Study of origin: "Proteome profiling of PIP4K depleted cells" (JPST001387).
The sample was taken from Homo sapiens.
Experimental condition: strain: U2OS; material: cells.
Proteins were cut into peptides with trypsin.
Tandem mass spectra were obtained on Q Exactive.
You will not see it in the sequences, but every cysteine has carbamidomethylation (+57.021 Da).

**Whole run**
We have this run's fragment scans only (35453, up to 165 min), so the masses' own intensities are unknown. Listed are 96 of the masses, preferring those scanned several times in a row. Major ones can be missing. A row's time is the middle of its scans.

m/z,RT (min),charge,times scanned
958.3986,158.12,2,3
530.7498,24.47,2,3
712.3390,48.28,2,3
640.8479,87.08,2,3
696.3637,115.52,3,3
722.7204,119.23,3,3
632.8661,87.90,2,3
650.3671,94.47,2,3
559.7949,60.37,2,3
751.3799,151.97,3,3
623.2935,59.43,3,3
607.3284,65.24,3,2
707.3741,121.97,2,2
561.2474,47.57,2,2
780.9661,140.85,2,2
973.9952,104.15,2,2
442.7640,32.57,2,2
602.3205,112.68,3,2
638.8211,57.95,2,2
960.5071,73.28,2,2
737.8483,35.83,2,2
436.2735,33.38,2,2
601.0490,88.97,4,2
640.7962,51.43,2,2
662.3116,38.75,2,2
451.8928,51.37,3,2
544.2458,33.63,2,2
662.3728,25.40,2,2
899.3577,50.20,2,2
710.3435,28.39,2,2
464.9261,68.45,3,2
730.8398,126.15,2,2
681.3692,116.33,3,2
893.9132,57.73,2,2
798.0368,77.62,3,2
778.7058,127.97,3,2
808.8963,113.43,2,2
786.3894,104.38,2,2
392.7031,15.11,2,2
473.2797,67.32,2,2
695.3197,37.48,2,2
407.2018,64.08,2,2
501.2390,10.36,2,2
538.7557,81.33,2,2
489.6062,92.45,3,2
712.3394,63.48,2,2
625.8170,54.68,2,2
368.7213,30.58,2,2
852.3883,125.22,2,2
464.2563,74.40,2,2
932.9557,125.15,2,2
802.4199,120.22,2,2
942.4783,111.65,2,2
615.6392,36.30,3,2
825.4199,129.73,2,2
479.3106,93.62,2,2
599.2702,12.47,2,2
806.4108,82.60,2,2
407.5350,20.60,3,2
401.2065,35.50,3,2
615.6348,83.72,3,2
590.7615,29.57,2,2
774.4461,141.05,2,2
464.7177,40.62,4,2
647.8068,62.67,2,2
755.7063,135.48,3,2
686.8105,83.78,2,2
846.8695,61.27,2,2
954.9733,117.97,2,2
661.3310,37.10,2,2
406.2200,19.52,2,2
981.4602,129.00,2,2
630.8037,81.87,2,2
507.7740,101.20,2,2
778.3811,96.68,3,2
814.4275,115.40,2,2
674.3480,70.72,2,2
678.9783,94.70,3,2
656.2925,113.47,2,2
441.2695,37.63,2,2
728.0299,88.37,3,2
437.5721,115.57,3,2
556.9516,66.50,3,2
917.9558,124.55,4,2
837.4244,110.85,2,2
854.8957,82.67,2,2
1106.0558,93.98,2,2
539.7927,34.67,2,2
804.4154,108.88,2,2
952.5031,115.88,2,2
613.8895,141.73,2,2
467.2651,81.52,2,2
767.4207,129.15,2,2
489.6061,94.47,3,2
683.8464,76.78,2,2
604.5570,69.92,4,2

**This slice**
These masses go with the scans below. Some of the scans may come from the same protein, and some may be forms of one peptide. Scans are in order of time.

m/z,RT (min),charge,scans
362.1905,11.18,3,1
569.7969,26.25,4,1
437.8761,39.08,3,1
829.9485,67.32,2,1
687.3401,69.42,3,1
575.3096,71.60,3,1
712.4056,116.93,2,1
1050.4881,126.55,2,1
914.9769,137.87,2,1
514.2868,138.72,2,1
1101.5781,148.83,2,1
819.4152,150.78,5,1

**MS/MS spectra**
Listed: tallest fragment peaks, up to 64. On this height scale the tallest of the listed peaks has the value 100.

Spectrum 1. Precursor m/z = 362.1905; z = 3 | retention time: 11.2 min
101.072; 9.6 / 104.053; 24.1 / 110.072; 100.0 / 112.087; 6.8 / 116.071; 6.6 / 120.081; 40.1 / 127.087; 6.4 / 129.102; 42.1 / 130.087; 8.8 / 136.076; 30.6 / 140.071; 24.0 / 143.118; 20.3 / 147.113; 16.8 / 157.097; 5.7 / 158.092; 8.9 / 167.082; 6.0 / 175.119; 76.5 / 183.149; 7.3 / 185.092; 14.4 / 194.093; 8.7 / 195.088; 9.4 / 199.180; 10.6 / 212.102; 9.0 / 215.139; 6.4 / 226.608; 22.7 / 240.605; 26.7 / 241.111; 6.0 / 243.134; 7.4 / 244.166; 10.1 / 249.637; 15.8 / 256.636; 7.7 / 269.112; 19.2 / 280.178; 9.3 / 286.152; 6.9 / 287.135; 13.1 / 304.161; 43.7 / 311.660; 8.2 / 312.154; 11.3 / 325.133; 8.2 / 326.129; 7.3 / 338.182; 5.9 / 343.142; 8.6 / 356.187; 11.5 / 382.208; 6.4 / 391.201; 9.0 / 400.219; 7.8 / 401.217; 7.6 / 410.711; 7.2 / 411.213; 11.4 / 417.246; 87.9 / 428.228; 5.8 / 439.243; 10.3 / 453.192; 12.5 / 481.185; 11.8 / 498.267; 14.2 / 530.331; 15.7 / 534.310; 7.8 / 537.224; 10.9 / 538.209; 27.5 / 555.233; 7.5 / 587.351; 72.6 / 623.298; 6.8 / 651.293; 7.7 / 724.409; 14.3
Sequences that fit:
1. QTMHGILER 99%
Annotation: y1 175.119 | y2 304.161 | y3 417.246 | y4 530.331 | y5 587.351 | y6 724.409 | y7²⁺ 428.228 | b5 555.233 | b7²⁺ 391.201 | y1-NH3 158.092 | y2-H2O 286.152 | y2-NH3 287.135 | y3-NH3 400.219 | b2-H2O 212.102 | b3-H2O 343.142 | b4-NH3 481.185 | b4-H2O²⁺ 240.605 | b5-H2O 537.224 | b5-NH3 538.209 | b5-H2O²⁺ 269.112 | b6-NH3 651.293 | a1 101.072 | precursor-H2O³⁺ 356.187 | int(HG) 195.088 | int(LE-CO) 215.139 | int(LE) 243.134 | int(MHG) 326.129 | immonium M 104.053 | immonium H 110.072 | immonium R-NH3 112.087

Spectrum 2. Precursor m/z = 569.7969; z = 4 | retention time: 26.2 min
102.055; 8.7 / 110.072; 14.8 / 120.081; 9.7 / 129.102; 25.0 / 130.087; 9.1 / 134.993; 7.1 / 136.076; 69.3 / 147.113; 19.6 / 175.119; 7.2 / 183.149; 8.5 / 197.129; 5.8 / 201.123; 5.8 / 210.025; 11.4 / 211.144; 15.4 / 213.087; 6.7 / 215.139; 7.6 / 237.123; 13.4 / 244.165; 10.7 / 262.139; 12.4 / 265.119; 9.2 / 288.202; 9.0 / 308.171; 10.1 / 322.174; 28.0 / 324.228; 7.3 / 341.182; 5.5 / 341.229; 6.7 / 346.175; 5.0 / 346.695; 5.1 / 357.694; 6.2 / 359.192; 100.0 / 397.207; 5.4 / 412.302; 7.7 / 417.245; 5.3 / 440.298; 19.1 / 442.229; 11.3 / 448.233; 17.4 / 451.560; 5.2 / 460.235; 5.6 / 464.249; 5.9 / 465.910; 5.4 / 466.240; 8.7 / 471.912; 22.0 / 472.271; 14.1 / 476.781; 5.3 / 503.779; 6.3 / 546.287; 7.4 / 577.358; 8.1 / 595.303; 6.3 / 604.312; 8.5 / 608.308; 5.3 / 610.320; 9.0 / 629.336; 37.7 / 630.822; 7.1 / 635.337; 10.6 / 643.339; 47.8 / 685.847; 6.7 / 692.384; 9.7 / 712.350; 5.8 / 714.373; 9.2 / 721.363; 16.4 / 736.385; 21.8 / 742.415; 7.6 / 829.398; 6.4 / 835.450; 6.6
Sequences that fit:
1. RAIVHDNKDGTYAVTYIPDK 99%
Annotation: y1 147.113 | y2 262.139 | y3 359.192 | y4 472.271 | y5 635.337 | y6 736.385 | y7 835.450 | b3 341.229 | b4 440.298 | b5 577.358 | b6 692.384 | b6²⁺ 346.695 | b11²⁺ 604.312 | b12²⁺ 685.847 | b13²⁺ 721.363 | y1-H2O 129.102 | y1-NH3 130.087 | y3-H2O 341.182 | b11-H2O²⁺ 595.303 | b13-H2O²⁺ 712.350 | a4 412.302 | int(IP-CO) 183.149 | int(VT) 201.123 | int(IP) 211.144 | int(PD) 213.087 | int(TY-CO) 237.123 | int(TY) 265.119 | immonium H 110.072 | immonium Y 136.076

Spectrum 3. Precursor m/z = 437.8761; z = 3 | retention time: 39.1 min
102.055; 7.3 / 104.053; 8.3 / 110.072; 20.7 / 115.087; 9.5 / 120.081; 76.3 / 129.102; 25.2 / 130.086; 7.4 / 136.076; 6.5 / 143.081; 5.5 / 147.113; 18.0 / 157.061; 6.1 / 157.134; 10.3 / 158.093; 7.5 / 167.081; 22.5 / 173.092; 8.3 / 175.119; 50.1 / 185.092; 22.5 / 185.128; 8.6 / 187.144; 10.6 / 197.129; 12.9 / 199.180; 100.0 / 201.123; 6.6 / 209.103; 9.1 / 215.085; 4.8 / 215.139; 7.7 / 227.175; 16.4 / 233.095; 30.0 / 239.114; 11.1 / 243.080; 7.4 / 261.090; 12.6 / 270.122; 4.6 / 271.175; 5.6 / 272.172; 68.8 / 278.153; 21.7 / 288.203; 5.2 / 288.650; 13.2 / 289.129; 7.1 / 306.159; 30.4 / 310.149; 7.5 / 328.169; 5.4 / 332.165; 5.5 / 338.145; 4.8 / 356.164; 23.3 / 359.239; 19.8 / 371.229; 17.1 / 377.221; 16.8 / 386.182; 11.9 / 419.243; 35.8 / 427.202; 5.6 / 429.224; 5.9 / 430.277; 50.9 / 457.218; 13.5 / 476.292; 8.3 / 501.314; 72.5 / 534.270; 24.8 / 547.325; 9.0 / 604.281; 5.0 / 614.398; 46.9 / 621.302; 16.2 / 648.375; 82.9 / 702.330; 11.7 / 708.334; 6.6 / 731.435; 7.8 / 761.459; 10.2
Sequences that fit:
1. FTHAFSSDLMR 99%
Annotation: y1 175.119 | y2 306.159 | y3 419.243 | y4 534.270 | y5 621.302 | y6 708.334 | b3 386.182 | b4 457.218 | b5 604.281 | y1-NH3 158.093 | y2-NH3 289.129 | a4 429.224 | int(THA) 310.149 | immonium M 104.053 | immonium H 110.072 | immonium F 120.081
Another precursor seems to contribute: LITAVVMK (2+), giving y1 147.113 | b2 227.175 | y2 278.153 | y3 377.221 | y4 476.292 | y5 547.325 | y6 648.375 | y7 761.459

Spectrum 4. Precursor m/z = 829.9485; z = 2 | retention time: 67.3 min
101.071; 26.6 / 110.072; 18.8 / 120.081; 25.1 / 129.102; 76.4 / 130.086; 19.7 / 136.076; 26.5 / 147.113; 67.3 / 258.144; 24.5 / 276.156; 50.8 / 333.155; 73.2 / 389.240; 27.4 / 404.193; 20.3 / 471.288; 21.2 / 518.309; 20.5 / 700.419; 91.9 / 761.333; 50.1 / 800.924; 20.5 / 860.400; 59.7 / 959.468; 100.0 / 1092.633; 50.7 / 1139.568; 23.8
Sequences that fit:
1. FGQYAGHVVPTILEK 99%
Annotation: y1 147.113 | y2 276.156 | y3 389.240 | y6 700.419 | y9²⁺ 518.309 | y10 1092.633 | b3 333.155 | b7 761.333 | b8 860.400 | b9 959.468 | y1-H2O 129.102 | y1-NH3 130.086 | y2-H2O 258.144 | b11-H2O 1139.568 | immonium Q 101.071 | immonium H 110.072 | immonium F 120.081 | immonium Y 136.076

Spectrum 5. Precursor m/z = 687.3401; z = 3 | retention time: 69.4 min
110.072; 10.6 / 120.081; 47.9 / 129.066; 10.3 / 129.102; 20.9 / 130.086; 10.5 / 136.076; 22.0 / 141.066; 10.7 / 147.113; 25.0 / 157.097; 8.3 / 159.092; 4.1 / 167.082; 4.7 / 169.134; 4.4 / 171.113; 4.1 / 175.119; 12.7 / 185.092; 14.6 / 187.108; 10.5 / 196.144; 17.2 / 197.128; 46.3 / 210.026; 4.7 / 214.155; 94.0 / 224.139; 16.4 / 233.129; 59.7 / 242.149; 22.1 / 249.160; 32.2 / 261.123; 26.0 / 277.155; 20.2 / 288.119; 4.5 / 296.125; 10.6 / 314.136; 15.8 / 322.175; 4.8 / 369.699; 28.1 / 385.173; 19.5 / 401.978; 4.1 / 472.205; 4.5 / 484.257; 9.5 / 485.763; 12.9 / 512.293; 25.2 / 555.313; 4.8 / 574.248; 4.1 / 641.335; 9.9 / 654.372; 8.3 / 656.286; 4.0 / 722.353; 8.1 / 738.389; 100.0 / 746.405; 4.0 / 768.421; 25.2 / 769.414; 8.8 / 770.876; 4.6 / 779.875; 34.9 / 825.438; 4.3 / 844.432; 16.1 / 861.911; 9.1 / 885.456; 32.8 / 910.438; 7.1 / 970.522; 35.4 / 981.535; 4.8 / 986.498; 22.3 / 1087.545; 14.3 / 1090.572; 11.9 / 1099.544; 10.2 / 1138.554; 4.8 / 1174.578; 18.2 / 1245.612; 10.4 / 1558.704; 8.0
Sequences that fit:
1. QLPYPSEASTTFPESHLR 99%
Annotation: y1 175.119 | y4 512.293 | y5 641.335 | y6 738.389 | y6²⁺ 369.699 | y7 885.456 | y8 986.498 | y9 1087.545 | y10 1174.578 | y11 1245.612 | y14²⁺ 779.875 | b2 242.149 | y13-H2O²⁺ 722.353 | y14-H2O²⁺ 770.876 | b2-H2O 224.139 | b3-NH3 322.175 | b4-H2O 484.257 | a2 214.155 | int(PS-CO) 157.097 | int(PS-H2O) 167.082 | int(PS) 185.092 | int(PY-CO) 233.129 | int(PY) 261.123 | int(SEA) 288.119 | int(PSE-H2O) 296.125 | int(PSE) 314.136 | int(PSEA) 385.173 | int(PSEAS) 472.205 | int(PYPSE) 574.248 | immonium H 110.072 | immonium F 120.081 | immonium Y 136.076

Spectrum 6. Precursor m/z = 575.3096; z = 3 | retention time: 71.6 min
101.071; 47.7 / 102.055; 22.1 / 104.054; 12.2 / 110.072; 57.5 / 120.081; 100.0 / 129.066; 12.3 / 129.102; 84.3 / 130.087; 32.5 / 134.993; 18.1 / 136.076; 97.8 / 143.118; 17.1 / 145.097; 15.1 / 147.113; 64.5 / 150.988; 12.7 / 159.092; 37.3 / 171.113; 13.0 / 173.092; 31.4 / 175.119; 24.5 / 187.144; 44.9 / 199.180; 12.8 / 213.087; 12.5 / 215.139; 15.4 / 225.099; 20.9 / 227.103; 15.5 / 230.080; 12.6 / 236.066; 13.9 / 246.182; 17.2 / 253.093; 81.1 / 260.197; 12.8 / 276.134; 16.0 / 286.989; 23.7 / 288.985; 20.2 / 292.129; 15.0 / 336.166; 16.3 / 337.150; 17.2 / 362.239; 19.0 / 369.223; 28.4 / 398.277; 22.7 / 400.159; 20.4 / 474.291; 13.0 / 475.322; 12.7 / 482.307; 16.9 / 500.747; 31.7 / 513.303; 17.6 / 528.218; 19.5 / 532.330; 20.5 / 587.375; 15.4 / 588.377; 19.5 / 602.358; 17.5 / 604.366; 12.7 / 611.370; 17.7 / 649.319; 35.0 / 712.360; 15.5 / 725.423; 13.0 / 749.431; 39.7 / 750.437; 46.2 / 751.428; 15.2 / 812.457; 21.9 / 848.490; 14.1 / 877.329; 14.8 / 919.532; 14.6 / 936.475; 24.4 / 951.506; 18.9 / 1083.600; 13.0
Sequences that fit:
1. DHFQLGTLSHTLNIK 99%
Annotation: y1 147.113 | y2 260.197 | y5 588.377 | y6 725.423 | y7 812.457 | y10 1083.600 | b2 253.093 | b3 400.159 | b4 528.218 | y1-H2O 129.102 | y1-NH3 130.087 | a2 225.099 | immonium Q 101.071 | immonium H 110.072 | immonium F 120.081

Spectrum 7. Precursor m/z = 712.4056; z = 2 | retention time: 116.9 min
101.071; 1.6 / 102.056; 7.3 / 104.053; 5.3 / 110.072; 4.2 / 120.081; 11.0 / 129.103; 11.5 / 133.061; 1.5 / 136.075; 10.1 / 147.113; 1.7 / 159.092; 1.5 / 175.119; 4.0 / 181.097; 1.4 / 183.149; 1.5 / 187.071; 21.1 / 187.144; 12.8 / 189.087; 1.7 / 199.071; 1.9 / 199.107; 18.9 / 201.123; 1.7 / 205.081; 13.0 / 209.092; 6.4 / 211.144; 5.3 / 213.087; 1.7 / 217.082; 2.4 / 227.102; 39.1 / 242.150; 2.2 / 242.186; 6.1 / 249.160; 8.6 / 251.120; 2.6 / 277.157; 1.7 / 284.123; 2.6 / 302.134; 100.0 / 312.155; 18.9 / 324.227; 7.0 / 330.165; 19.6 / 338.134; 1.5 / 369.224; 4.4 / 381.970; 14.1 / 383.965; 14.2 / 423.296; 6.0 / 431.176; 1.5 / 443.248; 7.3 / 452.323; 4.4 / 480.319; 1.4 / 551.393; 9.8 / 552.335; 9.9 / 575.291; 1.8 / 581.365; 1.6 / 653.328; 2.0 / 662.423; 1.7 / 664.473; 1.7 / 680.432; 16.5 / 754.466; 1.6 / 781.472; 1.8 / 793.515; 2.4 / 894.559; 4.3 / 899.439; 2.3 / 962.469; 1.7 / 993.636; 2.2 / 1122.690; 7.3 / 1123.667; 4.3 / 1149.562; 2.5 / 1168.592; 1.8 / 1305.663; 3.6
Sequences that fit:
1. DTIIKPLLVEPEG 99%
Annotation: y2 205.081 | y3 302.134 | y4 431.176 | b2 217.082 | b3 330.165 | b4 443.248 | b7 781.472 | b8 894.559 | b9 993.636 | b10 1122.690 | y2-H2O 187.071 | y3-H2O 284.123 | b2-H2O 199.071 | b3-H2O 312.155 | a2 189.087 | int(PL-CO) 183.149 | int(EP-CO) 199.107 | int(EP-H2O) 209.092 | int(PL) 211.144 | int(EP) 227.102 | int(IK) 242.186 | int(PLL) 324.227 | int(PLLV) 423.296 | int(IIKP) 452.323 | int(PLLVE) 552.335 | immonium E 102.056

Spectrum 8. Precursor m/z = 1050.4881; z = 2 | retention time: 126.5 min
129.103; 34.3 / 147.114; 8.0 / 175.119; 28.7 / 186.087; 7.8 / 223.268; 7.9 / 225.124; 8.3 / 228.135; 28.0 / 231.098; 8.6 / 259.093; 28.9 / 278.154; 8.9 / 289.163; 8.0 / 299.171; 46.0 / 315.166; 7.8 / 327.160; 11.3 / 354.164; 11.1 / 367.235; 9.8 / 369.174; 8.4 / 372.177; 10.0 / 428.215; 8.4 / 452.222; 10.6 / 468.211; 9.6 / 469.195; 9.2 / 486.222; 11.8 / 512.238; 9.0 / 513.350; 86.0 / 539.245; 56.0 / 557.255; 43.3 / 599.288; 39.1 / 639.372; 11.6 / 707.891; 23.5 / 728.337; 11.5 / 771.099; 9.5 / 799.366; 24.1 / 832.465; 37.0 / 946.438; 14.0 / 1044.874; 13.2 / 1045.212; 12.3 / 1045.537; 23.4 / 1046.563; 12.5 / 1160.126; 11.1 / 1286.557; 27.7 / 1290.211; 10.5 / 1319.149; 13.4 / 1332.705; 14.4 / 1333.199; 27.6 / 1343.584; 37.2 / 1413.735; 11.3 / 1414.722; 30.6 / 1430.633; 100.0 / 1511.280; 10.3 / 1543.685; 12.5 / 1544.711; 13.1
Sequences that fit:
1. EELNAISGPNEFAEFYNR 99%
Annotation: y1 175.119 | y2 289.163 | y3 452.222 | y4 599.288 | y5 728.337 | y6 799.366 | y7 946.438 | y10 1286.557 | y11 1343.584 | y12 1430.633 | b2 259.093 | b3 372.177 | b4 486.222 | b5 557.255 | b3-H2O 354.164 | b4-H2O 468.211 | b4-NH3 469.195 | b5-H2O 539.245 | a2 231.098 | int(NA) 186.087 | int(LN) 228.135 | int(LNA) 299.171 | int(ELNA) 428.215

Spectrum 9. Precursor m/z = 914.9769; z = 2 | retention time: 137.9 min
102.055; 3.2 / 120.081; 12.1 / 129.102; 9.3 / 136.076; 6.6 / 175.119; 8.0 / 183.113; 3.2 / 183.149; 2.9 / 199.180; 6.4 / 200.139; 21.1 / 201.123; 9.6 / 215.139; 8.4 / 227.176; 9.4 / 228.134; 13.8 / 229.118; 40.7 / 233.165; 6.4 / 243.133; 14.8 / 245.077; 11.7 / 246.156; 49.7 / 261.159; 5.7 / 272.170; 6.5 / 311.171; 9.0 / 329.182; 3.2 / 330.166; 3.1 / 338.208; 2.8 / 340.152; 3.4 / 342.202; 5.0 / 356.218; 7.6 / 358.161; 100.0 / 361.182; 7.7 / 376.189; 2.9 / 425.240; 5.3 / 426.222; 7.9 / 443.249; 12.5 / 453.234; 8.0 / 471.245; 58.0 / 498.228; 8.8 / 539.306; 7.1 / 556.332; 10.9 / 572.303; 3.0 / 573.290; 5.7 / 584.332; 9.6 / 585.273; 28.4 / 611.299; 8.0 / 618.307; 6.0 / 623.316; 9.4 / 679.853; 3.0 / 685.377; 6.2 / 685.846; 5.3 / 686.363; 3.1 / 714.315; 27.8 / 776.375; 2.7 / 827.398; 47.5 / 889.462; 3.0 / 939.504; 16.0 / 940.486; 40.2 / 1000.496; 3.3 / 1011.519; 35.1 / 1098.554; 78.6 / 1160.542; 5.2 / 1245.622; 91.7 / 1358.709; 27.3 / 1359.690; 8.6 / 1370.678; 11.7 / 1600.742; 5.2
Sequences that fit:
1. DLLELETSM(ox)KDLHIR 90%
Annotation: y1 175.119 | y10 1245.622 | y10²⁺ 623.316 | y11 1358.709 | y11²⁺ 679.853 | b2 229.118 | b3 342.202 | b4 471.245 | b5 584.332 | b4-H2O 453.234 | a2 201.123 | a4 443.249 | a5 556.332 | int(LLE-H2O) 338.208 | int(LLE) 356.218 | immonium E 102.055

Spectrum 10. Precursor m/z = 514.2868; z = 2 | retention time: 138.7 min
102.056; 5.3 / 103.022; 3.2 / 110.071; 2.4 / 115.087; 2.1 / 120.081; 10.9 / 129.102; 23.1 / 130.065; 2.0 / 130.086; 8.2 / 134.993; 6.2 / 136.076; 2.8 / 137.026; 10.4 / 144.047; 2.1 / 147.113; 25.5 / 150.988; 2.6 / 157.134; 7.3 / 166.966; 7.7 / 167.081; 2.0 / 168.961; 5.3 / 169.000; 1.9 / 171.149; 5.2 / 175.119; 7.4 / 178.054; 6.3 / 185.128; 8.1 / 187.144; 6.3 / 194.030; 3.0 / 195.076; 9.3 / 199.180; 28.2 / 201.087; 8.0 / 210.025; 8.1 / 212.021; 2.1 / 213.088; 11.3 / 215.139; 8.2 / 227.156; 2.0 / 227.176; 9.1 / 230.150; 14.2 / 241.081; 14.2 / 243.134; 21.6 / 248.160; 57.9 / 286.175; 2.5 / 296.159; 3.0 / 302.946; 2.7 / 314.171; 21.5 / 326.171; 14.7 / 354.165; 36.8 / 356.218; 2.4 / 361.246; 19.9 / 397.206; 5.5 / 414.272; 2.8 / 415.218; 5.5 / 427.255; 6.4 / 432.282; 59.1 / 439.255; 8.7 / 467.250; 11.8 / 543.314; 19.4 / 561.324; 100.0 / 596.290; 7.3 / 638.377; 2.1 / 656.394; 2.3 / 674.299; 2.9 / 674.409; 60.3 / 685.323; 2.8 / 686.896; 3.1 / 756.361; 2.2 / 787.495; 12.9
Sequences that fit:
1. (pyro)-QELLEALTK 99%
Annotation: y1 147.113 | y2 248.160 | y3 361.246 | y4 432.282 | y5 561.324 | y6 674.409 | y7 787.495 | b2 241.081 | b3 354.165 | b4 467.250 | b5 596.290 | y1-H2O 129.102 | y1-NH3 130.086 | y2-H2O 230.150 | y4-H2O 414.272 | y5-H2O 543.314 | y6-H2O 656.394 | a2 213.088 | a3 326.171 | a4 439.255 | int(AL-CO) 157.134 | int(AL) 185.128 | int(LT-CO) 187.144 | int(LL-CO) 199.180 | int(EA) 201.087 | int(LT) 215.139 | int(LL) 227.176 | int(EL) 243.134 | int(ALT) 286.175 | int(LEA-H2O) 296.159 | int(LEA) 314.171 | int(ELL) 356.218 | int(EALT) 415.218 | int(LLEA) 427.255 | immonium E 102.056

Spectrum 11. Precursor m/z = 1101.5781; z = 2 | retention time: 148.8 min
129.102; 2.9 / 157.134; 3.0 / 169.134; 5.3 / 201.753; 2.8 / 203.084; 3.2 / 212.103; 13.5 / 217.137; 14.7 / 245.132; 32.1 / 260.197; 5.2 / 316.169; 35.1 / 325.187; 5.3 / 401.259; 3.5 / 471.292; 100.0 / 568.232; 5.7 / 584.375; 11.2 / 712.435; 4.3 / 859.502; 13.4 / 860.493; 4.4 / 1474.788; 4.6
Sequences that fit:
1. IMALGNEDGSIEIFQIPNLK 90%
Annotation: y2 260.197 | y4 471.292 | y5 584.375 | y6 712.435 | y7 859.502 | b2 245.132 | b3 316.169 | y1-H2O 129.102 | a2 217.137 | int(MA) 203.084 | int(PN) 212.103 | int(IPN) 325.187

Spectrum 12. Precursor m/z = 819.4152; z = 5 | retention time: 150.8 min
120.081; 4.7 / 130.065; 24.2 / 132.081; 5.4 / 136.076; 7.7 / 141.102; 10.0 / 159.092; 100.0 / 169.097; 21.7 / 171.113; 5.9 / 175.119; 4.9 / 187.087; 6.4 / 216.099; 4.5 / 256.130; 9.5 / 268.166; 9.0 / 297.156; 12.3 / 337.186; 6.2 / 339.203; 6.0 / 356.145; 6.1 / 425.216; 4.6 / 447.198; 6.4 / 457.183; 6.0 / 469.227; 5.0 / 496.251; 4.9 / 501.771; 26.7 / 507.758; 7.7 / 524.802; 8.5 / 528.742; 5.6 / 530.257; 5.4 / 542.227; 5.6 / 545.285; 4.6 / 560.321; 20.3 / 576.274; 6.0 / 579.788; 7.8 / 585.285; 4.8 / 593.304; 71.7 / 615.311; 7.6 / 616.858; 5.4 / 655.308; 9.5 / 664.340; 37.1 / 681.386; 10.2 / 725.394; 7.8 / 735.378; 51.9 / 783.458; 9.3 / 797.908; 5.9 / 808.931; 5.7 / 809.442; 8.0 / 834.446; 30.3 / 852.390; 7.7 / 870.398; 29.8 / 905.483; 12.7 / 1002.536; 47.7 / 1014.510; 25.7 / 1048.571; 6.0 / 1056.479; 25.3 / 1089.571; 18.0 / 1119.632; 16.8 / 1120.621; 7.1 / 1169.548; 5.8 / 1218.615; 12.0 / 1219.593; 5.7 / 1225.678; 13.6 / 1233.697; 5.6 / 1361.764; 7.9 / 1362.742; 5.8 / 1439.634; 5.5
Sequences that fit:
1. LPEEWSQWLGGSSWPGYVRPLPPAAIESPAVAAPAYSR 90%
Annotation: y1 175.119 | y3 425.216 | y4 496.251 | y5 593.304 | y5²⁺ 297.156 | y6 664.340 | y7 735.378 | y8 834.446 | y9 905.483 | y10 1002.536 | y10²⁺ 501.771 | y11 1089.571 | y11²⁺ 545.285 | y12 1218.615 | b4 469.227 | b5 655.308 | b7 870.398 | b8 1056.479 | y5-NH3 576.274 | b7-H2O 852.390 | int(PA-CO) 141.102 | int(PA) 169.097 | int(LG) 171.113 | int(SQ) 216.099 | int(SPA) 256.130 | int(PAV) 268.166 | int(PPAA) 337.186 | int(PAVA) 339.203 | int(PEE) 356.145 | int(PEEW) 542.227 | immonium Y 136.076 | immonium W 159.092

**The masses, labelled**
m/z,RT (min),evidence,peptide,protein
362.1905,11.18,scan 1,QTMHGILER,TIGAR
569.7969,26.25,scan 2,RAIVHDNKDGTYAVTYIPDK,FLNB
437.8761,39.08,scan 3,FTHAFSSDLMR,TIGAR
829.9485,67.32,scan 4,FGQYAGHVVPTILEK,CKAP5
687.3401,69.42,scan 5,QLPYPSEASTTFPESHLR,IFI16
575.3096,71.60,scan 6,DHFQLGTLSHTLNIK,AP3B1
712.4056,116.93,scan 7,DTIIKPLLVEPEG,"A2M of Bos taurus, a contaminant"
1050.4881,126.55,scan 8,EELNAISGPNEFAEFYNR,SF3A3
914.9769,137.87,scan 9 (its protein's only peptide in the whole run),DLLELETSM(ox)KDLHIR,KIF27 (rests on one peptide)
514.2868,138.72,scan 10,(pyro)-QELLEALTK,XRCC6
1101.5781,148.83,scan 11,IMALGNEDGSIEIFQIPNLK,GEMIN5
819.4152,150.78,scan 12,LPEEWSQWLGGSSWPGYVRPLPPAAIESPAVAAPAYSR,HSPB1

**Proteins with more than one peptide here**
- Scans 1 and 3: 2 peptides of Fructose-2,6-bisphosphatase TIGAR (TIGAR, Q9NQ88). These scans cover residues 51-61 and 64-72 of its 270 residues.